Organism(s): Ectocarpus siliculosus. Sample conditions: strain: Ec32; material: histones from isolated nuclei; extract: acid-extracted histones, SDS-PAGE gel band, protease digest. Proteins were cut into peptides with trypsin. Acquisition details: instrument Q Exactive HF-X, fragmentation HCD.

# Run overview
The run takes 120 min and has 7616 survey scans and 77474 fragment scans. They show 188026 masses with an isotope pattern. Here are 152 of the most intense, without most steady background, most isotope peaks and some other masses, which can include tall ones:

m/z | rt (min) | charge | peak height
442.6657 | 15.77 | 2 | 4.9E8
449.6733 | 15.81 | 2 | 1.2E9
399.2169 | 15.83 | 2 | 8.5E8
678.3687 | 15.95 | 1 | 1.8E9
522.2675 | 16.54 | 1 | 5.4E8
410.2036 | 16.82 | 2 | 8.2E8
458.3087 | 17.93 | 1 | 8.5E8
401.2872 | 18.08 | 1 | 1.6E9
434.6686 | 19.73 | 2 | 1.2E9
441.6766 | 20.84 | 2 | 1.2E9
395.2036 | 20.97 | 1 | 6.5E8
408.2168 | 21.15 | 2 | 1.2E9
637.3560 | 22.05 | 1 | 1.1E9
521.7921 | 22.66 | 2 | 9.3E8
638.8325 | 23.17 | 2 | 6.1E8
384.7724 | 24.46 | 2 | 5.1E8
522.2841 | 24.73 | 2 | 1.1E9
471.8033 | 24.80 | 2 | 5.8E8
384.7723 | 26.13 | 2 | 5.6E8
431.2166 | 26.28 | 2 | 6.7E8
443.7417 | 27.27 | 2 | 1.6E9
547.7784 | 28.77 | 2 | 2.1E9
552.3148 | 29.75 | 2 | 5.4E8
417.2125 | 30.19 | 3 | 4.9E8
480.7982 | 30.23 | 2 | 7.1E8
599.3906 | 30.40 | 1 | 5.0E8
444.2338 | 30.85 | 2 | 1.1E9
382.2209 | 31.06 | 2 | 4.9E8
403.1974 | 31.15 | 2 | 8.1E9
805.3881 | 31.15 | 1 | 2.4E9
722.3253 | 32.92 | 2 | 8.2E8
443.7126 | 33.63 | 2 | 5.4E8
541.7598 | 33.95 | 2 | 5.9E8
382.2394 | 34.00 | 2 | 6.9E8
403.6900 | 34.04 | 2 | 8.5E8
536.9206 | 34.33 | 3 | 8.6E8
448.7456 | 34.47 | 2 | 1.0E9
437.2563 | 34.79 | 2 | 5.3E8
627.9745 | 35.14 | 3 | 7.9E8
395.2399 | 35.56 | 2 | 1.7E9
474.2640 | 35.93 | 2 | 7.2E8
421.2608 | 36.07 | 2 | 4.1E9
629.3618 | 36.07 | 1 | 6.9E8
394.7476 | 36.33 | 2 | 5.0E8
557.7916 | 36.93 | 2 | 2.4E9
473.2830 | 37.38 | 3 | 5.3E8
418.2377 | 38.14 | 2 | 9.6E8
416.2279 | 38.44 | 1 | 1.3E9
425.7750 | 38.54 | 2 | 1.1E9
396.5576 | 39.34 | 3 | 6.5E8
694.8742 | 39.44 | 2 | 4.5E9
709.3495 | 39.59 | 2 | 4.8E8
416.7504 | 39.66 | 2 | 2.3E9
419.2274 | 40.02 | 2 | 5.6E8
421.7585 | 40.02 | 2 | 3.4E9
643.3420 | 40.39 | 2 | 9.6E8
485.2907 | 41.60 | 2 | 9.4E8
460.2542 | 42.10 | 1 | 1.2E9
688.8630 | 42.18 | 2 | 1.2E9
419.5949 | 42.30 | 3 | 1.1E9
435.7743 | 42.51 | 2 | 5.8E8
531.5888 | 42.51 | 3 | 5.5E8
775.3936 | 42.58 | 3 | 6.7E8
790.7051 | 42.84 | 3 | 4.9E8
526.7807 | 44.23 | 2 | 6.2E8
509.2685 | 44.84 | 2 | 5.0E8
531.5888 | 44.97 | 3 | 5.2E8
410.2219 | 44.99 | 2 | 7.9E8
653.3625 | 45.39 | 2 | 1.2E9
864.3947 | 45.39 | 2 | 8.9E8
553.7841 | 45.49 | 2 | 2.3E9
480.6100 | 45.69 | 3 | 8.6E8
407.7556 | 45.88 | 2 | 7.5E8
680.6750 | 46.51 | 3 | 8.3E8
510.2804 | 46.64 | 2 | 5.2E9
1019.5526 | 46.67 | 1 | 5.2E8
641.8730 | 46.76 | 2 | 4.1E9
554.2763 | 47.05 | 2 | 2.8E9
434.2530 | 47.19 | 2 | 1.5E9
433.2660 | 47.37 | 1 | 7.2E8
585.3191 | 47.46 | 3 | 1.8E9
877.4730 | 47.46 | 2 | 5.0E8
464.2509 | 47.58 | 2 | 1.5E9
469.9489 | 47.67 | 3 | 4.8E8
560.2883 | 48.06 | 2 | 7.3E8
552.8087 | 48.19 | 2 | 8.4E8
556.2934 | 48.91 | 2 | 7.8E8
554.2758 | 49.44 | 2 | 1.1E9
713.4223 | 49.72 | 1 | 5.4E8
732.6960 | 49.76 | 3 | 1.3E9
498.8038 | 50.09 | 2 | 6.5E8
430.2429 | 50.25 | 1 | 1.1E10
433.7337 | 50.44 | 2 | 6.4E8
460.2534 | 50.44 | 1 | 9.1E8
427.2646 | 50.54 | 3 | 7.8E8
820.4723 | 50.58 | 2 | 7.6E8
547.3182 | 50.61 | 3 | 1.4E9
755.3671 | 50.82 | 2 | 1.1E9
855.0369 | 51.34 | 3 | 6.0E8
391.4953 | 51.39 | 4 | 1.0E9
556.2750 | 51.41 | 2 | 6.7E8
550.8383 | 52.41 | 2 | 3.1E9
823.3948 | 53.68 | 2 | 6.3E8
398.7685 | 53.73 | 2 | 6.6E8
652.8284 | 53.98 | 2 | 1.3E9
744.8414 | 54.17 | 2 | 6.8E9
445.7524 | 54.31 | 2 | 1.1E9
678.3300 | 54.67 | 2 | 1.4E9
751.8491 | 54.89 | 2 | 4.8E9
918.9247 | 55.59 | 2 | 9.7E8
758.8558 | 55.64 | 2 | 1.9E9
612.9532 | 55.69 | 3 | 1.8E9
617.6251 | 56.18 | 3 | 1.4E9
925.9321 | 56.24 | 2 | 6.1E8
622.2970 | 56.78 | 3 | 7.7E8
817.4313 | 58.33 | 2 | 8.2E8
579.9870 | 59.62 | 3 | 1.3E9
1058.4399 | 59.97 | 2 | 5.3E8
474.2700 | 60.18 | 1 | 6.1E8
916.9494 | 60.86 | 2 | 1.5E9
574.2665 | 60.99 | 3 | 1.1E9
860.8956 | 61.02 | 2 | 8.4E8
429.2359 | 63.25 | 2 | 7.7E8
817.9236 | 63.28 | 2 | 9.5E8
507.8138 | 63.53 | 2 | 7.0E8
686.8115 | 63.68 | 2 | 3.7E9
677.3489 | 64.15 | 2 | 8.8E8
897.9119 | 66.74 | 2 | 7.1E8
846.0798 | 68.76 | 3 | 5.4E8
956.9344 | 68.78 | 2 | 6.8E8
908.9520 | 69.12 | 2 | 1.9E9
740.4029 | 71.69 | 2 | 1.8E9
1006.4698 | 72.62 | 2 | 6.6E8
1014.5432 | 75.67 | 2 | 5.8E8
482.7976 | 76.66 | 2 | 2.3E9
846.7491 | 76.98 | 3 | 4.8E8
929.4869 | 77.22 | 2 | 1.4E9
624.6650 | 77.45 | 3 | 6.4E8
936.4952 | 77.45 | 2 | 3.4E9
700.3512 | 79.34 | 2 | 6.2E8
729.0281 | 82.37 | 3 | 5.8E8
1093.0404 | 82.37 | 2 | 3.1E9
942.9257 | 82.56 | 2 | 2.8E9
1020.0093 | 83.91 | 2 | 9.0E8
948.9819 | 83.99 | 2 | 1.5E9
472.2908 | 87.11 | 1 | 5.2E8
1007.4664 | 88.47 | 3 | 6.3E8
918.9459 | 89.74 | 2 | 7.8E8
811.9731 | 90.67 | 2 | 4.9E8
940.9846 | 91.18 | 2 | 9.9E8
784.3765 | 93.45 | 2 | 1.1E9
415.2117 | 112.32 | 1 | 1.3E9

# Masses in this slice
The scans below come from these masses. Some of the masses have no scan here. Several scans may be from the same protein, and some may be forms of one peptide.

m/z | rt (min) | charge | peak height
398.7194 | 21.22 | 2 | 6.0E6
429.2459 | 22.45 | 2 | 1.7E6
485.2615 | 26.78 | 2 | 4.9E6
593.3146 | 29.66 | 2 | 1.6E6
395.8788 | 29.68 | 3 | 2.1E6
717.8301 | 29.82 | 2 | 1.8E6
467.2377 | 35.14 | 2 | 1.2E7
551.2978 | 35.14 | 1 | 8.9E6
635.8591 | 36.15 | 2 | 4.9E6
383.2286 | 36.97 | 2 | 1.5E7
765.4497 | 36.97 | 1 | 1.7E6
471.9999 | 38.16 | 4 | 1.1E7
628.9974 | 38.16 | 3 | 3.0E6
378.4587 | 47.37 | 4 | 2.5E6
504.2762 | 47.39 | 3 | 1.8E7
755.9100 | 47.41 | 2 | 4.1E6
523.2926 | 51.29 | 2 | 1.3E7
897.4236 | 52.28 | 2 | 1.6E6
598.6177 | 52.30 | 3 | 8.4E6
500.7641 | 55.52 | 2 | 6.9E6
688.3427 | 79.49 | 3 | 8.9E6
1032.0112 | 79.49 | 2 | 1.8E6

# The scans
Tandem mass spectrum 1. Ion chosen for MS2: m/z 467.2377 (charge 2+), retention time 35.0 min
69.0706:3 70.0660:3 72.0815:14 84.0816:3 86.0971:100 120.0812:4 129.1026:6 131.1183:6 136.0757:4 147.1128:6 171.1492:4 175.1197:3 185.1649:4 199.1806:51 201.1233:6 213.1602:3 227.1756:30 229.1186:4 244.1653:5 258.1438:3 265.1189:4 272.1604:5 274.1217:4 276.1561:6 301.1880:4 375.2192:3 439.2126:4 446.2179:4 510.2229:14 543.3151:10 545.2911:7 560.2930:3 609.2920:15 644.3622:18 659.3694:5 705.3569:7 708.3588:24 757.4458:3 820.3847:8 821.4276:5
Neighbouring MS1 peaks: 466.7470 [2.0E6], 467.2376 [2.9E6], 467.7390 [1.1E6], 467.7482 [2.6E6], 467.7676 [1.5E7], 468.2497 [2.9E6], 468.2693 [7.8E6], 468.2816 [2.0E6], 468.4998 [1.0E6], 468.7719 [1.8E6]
Interpreted peaks:
mz,ion
70.0660,imm P
84.0816,imm K-NH3
86.0971,imm L/I
120.0812,imm F
129.1026,y1-H2O
147.1128,y1
201.1233,a2
229.1186,b2
244.1653,y2
258.1438,a3
301.1880,y3
705.3569,y7
820.3847,y8
Suggested sequence: IDGEFAGPK
Confidence in the match: 99%
Also possible: -

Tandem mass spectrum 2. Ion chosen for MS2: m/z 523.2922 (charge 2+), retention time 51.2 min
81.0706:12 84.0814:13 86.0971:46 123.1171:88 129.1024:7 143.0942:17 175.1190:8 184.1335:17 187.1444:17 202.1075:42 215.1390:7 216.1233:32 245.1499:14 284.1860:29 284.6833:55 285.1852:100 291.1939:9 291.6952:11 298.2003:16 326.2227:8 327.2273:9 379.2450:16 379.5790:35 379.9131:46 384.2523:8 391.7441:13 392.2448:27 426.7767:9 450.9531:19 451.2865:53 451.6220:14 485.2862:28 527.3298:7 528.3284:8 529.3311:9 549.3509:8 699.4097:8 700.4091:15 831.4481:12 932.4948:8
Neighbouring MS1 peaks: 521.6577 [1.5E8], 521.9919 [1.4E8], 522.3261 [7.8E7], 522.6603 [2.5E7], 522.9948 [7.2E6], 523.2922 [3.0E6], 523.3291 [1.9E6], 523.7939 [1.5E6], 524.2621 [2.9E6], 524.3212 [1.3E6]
Interpreted peaks:
mz,ion
84.0814,imm K-NH3
86.0971,imm L/I
129.1024,y1-H2O
187.1444,a2
215.1390,b2
831.4481,y7
932.4948,y8
Suggested sequence: LTDDELLVK
Confidence in the match: 90%
Also possible: -

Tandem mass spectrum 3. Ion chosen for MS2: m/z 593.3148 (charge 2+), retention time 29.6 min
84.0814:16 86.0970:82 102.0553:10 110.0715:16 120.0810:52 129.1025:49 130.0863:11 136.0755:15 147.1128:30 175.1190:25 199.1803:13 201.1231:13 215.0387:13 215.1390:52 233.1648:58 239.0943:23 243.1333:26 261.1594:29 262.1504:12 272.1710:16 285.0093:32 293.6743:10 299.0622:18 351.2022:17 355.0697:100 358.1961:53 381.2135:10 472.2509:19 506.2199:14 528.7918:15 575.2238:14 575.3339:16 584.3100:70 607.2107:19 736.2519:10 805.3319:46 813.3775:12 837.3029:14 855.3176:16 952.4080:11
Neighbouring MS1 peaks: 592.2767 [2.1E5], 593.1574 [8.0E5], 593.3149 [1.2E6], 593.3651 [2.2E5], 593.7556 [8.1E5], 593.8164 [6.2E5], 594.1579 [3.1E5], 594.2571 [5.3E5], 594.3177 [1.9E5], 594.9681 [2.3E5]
Interpreted peaks:
mz,ion
86.0970,imm L/I
102.0553,a1
175.1190,y1
215.1390,a2
243.1333,b2
272.1710,y2
293.6743,y5^2
358.1961,y6^2
472.2509,y8^2
528.7918,y9^2
584.3100,p-H2O^2
813.3775,y7-NH3
Suggested sequence: EILDETGRPR
Confidence in the match: 99%
Also possible: -

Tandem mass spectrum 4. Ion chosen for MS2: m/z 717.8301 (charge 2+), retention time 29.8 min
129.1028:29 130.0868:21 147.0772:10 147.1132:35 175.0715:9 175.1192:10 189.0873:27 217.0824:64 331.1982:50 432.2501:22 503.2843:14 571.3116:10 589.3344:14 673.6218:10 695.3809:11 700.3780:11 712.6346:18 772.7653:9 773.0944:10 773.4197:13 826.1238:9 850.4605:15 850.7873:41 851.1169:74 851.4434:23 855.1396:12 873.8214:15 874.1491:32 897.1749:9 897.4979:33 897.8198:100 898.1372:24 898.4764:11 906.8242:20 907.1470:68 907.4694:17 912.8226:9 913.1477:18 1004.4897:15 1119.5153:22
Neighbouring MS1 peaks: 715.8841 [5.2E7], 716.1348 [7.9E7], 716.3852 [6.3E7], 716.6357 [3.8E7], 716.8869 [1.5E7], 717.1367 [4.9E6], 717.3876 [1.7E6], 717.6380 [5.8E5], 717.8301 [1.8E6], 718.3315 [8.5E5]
Interpreted peaks:
mz,ion
129.1028,y1-H2O
130.0868,y1-NH3
147.1132,y1
189.0873,a2
217.0824,b2
331.1982,y3
432.2501,y4
503.2843,y5
773.4197,y8
1004.4897,y10
1119.5153,y11
Suggested sequence: SEVDGC(pam)NGVATPSK
Confidence in the match: 75%
Also possible: something unlisted 25%

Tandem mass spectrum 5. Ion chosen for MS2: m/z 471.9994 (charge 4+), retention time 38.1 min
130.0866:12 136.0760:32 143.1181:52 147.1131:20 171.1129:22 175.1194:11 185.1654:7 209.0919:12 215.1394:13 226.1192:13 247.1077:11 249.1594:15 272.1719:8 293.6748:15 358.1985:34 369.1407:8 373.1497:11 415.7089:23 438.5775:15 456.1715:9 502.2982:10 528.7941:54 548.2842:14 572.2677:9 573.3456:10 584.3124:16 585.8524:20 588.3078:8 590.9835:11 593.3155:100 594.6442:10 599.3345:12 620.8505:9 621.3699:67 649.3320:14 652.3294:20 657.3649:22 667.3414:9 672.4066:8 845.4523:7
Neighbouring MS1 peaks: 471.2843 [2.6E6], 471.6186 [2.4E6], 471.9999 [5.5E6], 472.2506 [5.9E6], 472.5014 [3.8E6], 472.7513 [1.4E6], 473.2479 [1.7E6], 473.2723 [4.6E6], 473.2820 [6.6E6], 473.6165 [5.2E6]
Against scan 3, this peptide measures about 699.35 Da heavier. Recurring here: scan 3's y1, y2, y5^2, y6^2 and y9^2.
Interpreted peaks:
mz,ion
175.1194,y1
226.1192,b2-NH3
272.1719,y2
293.6748,y5^2
358.1985,y6^2
415.7089,y7^2
438.5775,y11^3
456.1715,b4-NH3
528.7941,y9^2
548.2842,y14^3
572.2677,b5
584.3124,y10-H2O^2
590.9835,y15^3
593.3155,y10^2
657.3649,y11^2
Suggested sequence: NKDDVKEILDETGRPR
Confidence in the match: 99%
Also possible: -

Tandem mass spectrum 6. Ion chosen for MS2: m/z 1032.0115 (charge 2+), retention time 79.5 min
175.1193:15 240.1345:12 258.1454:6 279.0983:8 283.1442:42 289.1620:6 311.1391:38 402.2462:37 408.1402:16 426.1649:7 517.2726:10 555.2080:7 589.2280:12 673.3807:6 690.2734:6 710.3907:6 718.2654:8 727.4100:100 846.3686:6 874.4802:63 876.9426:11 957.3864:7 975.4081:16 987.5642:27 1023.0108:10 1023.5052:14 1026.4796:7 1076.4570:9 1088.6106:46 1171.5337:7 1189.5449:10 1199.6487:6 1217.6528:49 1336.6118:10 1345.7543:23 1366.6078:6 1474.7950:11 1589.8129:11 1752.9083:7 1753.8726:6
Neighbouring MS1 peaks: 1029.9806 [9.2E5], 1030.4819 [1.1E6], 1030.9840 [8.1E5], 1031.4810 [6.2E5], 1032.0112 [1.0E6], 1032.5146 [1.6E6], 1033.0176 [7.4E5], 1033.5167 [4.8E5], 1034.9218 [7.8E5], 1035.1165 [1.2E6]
Interpreted peaks:
mz,ion
175.1193,y1
240.1345,int EK-H2O
258.1454,int EK
279.0983,int YD
283.1442,a2
289.1620,y2
311.1391,b2
402.2462,y3
408.1402,int YDE
426.1649,int FYD
517.2726,y4
555.2080,int FYDE
589.2280,b4
673.3807,y11^2
690.2734,a5
710.3907,y6-NH3
718.2654,b5
727.4100,y6
846.3686,b6
874.4802,y7
876.9426,y14^2
975.4081,b7
987.5642,y8
1023.0108,p-H2O^2
1023.5052,p-NH3^2
1076.4570,b8
1088.6106,y9
1171.5337,b9-H2O
1189.5449,b9
1199.6487,y10-H2O
1217.6528,y10
1336.6118,b10
1345.7543,y11
1474.7950,y12
1589.8129,y13
Suggested sequence: YFYDEKETLFPIDLNR
Confidence in the match: 99%
Also possible: -

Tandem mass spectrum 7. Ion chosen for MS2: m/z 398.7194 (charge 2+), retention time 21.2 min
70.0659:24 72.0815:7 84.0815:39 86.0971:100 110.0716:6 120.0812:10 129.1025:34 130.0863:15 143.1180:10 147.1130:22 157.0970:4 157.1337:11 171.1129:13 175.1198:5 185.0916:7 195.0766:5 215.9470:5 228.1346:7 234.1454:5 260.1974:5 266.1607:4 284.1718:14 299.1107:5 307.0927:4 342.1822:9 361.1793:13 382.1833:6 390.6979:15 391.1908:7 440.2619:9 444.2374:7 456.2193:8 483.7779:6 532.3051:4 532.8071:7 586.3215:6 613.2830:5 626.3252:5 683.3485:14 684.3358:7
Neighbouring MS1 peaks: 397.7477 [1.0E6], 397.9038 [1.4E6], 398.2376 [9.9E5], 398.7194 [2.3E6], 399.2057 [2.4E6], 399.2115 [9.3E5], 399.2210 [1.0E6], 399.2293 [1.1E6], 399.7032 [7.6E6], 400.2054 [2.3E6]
Interpreted peaks:
mz,ion
84.0815,imm K-NH3
86.0971,imm L/I
110.0716,imm H
129.1025,y1-H2O
130.0863,y1-NH3
143.1180,a2
147.1130,y1
171.1129,b2
228.1346,b3
266.1607,y2-H2O
284.1718,y2
456.2193,y4
626.3252,y6
683.3485,y7
Suggested sequence: LGGLGDHK
Confidence in the match: 99%
Also possible: -

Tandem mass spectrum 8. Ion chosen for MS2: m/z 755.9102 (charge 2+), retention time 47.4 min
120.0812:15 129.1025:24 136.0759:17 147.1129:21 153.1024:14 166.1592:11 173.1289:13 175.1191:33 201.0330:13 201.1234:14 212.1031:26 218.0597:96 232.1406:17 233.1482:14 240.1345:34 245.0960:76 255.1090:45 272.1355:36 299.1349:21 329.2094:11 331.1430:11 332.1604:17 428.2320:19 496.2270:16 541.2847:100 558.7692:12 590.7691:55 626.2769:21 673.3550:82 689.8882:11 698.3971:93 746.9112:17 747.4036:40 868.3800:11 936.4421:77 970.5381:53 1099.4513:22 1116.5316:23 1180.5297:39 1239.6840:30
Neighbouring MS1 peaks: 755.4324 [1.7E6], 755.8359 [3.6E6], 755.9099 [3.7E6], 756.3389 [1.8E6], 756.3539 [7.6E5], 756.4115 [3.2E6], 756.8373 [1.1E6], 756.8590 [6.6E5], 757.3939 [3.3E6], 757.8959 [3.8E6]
Interpreted peaks:
mz,ion
120.0812,imm F
175.1191,y1
255.1090,b2-NH3
272.1355,b2
541.2847,y4
689.8882,y11-NH3^2
698.3971,y11^2
746.9112,p-H2O^2
747.4036,p-NH3^2
970.5381,b8
1239.6840,y10
Suggested sequence: DRPLFILDHQTR
Confidence in the match: 90%
Also possible: -

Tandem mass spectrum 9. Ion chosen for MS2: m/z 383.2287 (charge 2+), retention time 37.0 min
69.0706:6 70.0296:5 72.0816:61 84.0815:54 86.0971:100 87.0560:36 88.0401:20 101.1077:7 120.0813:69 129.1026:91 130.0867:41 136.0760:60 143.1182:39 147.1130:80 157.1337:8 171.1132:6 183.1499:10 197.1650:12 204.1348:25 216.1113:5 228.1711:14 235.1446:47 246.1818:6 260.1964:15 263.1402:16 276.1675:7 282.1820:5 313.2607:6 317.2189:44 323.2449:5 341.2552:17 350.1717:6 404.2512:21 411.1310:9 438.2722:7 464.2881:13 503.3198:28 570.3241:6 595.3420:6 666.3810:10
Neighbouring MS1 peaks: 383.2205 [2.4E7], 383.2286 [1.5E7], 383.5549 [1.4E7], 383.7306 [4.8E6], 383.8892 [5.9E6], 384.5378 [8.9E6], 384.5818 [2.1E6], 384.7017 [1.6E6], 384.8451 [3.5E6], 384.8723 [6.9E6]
Interpreted peaks:
mz,ion
72.0816,imm V
84.0815,imm K-NH3
86.0971,imm L/I
101.1077,imm K
129.1026,y1-H2O
130.0867,y1-NH3
136.0760,imm Y
143.1182,int LG-CO
147.1130,y1
171.1132,int LG
204.1348,y2
235.1446,a2
263.1402,b2
317.2189,y3
350.1717,int YVS
404.2512,y4
503.3198,y5
666.3810,y6
Suggested sequence: VYVSLGK
Confidence in the match: 95%
Also possible: -

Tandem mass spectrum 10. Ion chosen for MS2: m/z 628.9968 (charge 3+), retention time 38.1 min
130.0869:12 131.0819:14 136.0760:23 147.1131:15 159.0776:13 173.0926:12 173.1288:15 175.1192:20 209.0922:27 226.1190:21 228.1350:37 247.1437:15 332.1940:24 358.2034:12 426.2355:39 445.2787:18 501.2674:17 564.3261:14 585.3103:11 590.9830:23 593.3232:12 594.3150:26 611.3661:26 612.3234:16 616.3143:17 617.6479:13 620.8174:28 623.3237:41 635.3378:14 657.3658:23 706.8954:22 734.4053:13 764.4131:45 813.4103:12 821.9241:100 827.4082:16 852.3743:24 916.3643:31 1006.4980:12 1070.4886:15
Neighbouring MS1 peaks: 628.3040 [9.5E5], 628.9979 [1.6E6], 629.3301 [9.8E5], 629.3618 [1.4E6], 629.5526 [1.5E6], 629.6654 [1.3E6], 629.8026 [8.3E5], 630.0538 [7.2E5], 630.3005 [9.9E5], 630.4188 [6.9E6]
The same neutral mass as scan 5, in a different charge state and at about the same time. Shared peaks include scan 5's y1, y10^2, y11^2 and y15^3.
Interpreted peaks:
mz,ion
175.1192,y1
226.1190,b2-NH3
590.9830,y15^3
593.3232,y10^2
623.3237,p-NH3^3
657.3658,y11^2
706.8954,y12^2
764.4131,y13^2
813.4103,y14-NH3^2
821.9241,y14^2
Suggested sequence: NKDDVKEILDETGRPR
Confidence in the match: 90%
Also possible: -

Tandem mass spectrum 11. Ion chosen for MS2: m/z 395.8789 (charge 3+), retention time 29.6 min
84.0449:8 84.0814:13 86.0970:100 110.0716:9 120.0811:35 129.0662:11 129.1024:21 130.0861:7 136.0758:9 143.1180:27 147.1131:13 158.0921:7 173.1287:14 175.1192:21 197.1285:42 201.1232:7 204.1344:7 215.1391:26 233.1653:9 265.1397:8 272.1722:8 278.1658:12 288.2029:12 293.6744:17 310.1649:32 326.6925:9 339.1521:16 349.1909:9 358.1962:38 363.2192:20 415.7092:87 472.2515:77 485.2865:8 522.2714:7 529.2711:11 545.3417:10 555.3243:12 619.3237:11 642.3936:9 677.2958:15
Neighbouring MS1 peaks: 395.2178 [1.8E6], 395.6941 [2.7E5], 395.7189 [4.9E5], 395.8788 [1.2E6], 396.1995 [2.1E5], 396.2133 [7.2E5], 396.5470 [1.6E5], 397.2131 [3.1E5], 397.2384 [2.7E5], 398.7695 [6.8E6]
Same neutral mass as scan 3, in a different charge state and at about the same time. The peaks in common include scan 3's y1, y2, y5^2, y6^2 and y8^2.
Interpreted peaks:
mz,ion
84.0449,imm E-H2O
86.0970,imm L/I
158.0921,y1-NH3
175.1192,y1
215.1391,a2
272.1722,y2
293.6744,y5^2
349.1909,y6-H2O^2
358.1962,y6^2
415.7092,y7^2
472.2515,y8^2
Suggested sequence: EILDETGRPR
Confidence in the match: 99%
Also possible: -

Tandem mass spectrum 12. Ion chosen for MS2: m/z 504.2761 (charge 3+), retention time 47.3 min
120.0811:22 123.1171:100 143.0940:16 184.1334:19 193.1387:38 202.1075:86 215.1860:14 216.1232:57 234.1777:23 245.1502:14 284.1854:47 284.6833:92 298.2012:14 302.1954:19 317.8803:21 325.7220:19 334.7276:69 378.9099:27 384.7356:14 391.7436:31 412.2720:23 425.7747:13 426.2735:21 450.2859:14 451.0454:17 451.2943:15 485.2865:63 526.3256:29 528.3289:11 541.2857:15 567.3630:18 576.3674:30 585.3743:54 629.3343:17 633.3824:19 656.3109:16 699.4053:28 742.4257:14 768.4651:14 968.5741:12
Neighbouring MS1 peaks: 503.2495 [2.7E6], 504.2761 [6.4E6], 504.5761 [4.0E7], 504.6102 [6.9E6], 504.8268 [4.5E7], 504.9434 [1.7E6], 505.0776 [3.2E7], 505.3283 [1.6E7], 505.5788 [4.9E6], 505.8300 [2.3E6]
Interpreted peaks:
mz,ion
120.0811,imm F
541.2857,y4
629.3343,b5
656.3109,y5
742.4257,b6
Suggested sequence: DRPLFILDHQTR
Confidence in the match: 90%
Also possible: -

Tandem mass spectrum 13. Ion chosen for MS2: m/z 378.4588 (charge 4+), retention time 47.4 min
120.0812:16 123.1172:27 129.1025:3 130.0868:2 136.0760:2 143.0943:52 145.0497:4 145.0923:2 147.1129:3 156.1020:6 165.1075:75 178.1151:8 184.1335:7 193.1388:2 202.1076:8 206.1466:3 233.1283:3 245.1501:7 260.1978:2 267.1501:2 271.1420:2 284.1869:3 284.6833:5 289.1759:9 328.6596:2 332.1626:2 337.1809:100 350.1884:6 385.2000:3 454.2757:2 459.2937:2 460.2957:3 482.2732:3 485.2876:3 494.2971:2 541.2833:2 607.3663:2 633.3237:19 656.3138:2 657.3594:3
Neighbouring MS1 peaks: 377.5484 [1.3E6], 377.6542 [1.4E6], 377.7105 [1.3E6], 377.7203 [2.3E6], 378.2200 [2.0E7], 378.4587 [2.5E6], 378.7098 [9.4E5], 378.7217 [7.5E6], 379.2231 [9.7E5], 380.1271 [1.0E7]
Interpreted peaks:
mz,ion
120.0812,imm F
233.1283,b4-NH3^2
271.1420,y4^2
328.6596,y5^2
385.2000,y6^2
454.2757,a4
482.2732,b4
541.2833,y4
656.3138,y5
Suggested sequence: DRPLFILDHQTR
Confidence in the match: 90%
Also possible: -

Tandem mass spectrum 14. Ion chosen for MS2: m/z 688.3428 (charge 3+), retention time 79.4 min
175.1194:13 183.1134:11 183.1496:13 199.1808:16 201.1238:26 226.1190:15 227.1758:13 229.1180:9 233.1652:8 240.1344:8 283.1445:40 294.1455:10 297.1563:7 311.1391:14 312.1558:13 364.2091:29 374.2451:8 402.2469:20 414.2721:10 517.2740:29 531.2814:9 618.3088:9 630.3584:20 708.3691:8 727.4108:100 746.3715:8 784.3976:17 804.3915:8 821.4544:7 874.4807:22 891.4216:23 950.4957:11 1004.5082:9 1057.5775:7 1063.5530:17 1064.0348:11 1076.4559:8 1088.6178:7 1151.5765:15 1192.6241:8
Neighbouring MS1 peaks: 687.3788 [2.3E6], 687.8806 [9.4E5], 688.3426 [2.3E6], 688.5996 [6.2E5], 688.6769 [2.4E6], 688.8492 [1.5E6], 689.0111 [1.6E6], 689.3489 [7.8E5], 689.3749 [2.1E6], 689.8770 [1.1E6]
Same neutral mass as scan 6, in a different charge state and at about the same time. Recurring here: scan 6's b2, b8, y1, y3, y4, y6, y7 and y9.
Interpreted peaks:
mz,ion
175.1194,y1
201.1238,int ID-CO
229.1180,int ID
283.1445,a2
311.1391,b2
364.2091,y6^2
402.2469,y3
517.2740,y4
630.3584,y5
727.4108,y6
874.4807,y7
1076.4559,b8
1088.6178,y9
Suggested sequence: YFYDEKETLFPIDLNR
Confidence in the match: 99%
Also possible: -

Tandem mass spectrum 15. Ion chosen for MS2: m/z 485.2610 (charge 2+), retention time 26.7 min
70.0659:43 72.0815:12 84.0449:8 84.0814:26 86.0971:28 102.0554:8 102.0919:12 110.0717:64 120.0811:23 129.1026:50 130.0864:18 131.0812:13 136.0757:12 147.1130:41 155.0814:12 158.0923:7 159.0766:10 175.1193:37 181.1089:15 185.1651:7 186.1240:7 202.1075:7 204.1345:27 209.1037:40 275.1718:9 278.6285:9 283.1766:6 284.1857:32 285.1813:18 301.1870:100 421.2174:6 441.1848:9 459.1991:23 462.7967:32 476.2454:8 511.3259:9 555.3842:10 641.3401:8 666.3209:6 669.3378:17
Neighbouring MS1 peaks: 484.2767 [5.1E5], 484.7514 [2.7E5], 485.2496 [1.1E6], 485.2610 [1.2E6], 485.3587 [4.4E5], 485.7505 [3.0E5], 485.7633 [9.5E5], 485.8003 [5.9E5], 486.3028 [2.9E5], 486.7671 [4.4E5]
Interpreted peaks:
mz,ion
70.0659,imm P
84.0814,imm K-NH3
86.0971,imm L/I
110.0717,imm H
129.1026,y1-H2O
130.0864,y1-NH3
131.0812,int AS-CO
136.0757,imm Y
147.1130,y1
155.0814,int PG
159.0766,int AS
181.1089,a2
186.1240,y2-H2O
204.1345,y2
209.1037,b2
278.6285,b5^2
283.1766,y3-H2O
301.1870,y3
441.1848,b4-H2O
459.1991,b4
511.3259,y5
641.3401,a6
669.3378,b6
Suggested sequence: HASYPLPGK
Confidence in the match: 99%
Also possible: -

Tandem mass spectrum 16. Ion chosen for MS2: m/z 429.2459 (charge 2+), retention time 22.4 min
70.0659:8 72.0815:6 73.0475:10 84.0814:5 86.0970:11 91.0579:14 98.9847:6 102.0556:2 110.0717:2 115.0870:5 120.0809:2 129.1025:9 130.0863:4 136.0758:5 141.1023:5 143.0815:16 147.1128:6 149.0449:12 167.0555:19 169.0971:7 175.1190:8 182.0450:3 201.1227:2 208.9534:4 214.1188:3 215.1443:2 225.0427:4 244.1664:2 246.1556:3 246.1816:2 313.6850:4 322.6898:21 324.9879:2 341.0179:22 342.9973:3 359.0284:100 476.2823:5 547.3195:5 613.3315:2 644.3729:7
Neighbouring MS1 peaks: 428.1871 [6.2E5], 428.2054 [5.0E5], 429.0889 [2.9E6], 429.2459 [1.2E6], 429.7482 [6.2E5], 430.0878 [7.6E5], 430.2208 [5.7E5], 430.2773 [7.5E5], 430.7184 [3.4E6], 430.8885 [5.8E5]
Interpreted peaks:
mz,ion
70.0659,imm P
72.0815,imm V
115.0870,a2
143.0815,b2
175.1190,y1
214.1188,b3
313.6850,y6-H2O^2
322.6898,y6^2
476.2823,y4
547.3195,y5
644.3729,y6
Suggested sequence: AAAPATTVR
Confidence in the match: 99%
Also possible: -

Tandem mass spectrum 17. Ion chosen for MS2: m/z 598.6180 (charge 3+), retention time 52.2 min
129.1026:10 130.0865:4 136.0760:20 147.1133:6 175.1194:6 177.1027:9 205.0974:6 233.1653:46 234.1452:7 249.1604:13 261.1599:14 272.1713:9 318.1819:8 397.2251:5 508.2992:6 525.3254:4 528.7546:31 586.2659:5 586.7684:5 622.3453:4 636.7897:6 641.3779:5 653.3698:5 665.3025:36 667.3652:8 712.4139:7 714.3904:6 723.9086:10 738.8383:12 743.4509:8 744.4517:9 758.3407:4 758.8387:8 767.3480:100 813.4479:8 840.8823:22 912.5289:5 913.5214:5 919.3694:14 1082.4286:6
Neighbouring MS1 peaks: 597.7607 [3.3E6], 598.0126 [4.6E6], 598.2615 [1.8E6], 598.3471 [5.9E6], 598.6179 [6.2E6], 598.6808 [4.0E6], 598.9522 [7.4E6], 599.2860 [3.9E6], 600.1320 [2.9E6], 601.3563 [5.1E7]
Interpreted peaks:
mz,ion
175.1194,y1
177.1027,int FG-CO
205.0974,int FG
233.1653,a2
261.1599,b2
272.1713,y2
318.1819,b3
508.2992,y4-NH3
525.3254,y4
528.7546,y8^2
586.2659,y9^2
586.7684,y9^2 13C
622.3453,y5-NH3
636.7897,y10^2
665.3025,y11^2
738.8383,y12^2
758.3407,y13-H2O^2
758.8387,y13-NH3^2
767.3480,y13^2
840.8823,y14^2
Suggested sequence: LFGFGTDNC(cam)E(me)NPRPR
Confidence in the match: 85%
Also possible: something unlisted 15%

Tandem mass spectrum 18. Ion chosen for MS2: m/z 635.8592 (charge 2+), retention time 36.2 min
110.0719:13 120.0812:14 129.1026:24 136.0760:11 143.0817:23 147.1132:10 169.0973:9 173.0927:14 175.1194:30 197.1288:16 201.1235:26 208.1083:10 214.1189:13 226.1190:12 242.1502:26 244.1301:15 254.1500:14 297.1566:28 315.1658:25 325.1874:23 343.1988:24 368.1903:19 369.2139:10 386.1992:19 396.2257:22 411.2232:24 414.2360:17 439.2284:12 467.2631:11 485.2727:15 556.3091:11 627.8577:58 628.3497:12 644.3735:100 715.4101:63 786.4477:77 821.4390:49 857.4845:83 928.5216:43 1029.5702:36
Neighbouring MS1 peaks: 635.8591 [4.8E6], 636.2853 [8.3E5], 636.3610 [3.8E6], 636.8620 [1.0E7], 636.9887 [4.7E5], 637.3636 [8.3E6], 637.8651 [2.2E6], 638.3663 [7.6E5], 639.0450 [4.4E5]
Against scan 16, this peptide measures about 413.23 Da heavier. The peaks in common include that scan's b2, y1 and y6.
Interpreted peaks:
mz,ion
143.0817,b2
169.0973,int AP
173.0927,int TA
175.1194,y1
201.1235,int VT
214.1189,int AAA
226.1190,int TAA-H2O
242.1502,b3
244.1301,int TAA
315.1658,int TAAA
325.1874,b4-H2O
343.1988,b4
396.2257,b5-H2O
414.2360,b5
467.2631,b6-H2O
485.2727,b6
556.3091,b7
644.3735,y6
715.4101,y7
786.4477,y8
857.4845,y9
928.5216,y10
1029.5702,y11
Suggested sequence: AAVTAAAAPATTVR
Confidence in the match: 99%
Also possible: -

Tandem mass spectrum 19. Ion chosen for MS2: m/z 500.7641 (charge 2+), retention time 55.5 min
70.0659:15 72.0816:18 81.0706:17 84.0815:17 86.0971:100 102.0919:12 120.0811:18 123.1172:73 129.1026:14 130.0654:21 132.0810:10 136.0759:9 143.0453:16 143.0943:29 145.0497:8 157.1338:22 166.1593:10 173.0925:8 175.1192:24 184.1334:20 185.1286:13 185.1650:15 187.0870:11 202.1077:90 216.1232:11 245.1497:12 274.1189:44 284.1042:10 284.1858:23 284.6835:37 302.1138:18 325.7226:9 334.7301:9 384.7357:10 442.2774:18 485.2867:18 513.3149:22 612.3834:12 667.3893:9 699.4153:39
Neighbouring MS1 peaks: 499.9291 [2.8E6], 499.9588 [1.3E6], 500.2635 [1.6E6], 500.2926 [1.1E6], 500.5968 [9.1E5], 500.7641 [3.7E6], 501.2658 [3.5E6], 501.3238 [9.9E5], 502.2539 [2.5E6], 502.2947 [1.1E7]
Interpreted peaks:
mz,ion
70.0659,imm P
72.0816,imm V
175.1192,y1
274.1189,a2
284.1042,b2-H2O
302.1138,b2
442.2774,y4
513.3149,y5
612.3834,y6
699.4153,y7
Suggested sequence: DWSVAPAVR
Confidence in the match: 95%
Also possible: -

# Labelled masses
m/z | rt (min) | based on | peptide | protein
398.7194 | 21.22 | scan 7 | LGGLGDHK | Uncharacterized protein (D7FJZ8)
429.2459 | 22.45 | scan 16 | AAAPATTVR | Uncharacterized protein (D7FJZ8)
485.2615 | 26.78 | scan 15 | HASYPLPGK | Uncharacterized protein (D7FJZ8)
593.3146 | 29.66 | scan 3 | EILDETGRPR | Uncharacterized protein (D7FJZ8)
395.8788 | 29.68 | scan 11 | EILDETGRPR | Uncharacterized protein (D7FJZ8)
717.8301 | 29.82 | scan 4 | SEVDGC(pam)NGVATPSK (uncertain) | Uncharacterized protein (D7FJZ8), if the peptide is right
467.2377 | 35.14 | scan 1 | IDGEFAGPK | Uncharacterized protein (D7FJZ8)
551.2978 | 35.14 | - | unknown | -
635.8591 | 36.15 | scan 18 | AAVTAAAAPATTVR | Uncharacterized protein (D7FJZ8)
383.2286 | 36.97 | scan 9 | VYVSLGK | Uncharacterized protein (D7FJZ8)
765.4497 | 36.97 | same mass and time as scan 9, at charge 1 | VYVSLGK | Uncharacterized protein (D7FJZ8)
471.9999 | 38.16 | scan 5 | NKDDVKEILDETGRPR | Uncharacterized protein (D7FJZ8)
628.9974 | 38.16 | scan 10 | NKDDVKEILDETGRPR | Uncharacterized protein (D7FJZ8)
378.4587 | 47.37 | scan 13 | DRPLFILDHQTR | Uncharacterized protein (D7FJZ8)
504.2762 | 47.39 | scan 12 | DRPLFILDHQTR | Uncharacterized protein (D7FJZ8)
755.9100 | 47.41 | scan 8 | DRPLFILDHQTR | Uncharacterized protein (D7FJZ8)
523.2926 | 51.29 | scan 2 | LTDDELLVK | Uncharacterized protein (D7FJZ8)
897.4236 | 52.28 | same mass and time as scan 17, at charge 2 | LFGFGTDNC(cam)E(me)NPRPR | Uncharacterized protein (D7FJZ8)
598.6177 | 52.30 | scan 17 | LFGFGTDNC(cam)E(me)NPRPR | Uncharacterized protein (D7FJZ8)
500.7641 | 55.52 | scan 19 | DWSVAPAVR | Uncharacterized protein (D7FJZ8)
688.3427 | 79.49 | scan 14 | YFYDEKETLFPIDLNR | Uncharacterized protein (D7FJZ8)
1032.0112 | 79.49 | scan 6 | YFYDEKETLFPIDLNR | Uncharacterized protein (D7FJZ8)

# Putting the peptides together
- Scans 1, 2, 3, 5, 6, 7, 8, 9, 10, 11, 12, 13, 14, 15, 16, 17, 18 and 19: 13 peptides of Uncharacterized protein (Esi_0139_0023, D7FJZ8). These scans cover residues 28-50, 55-70, 111-118, 152-183, 187-213, 218-226 and 232-240 of its 267 residues. Scan 4 may belong here too.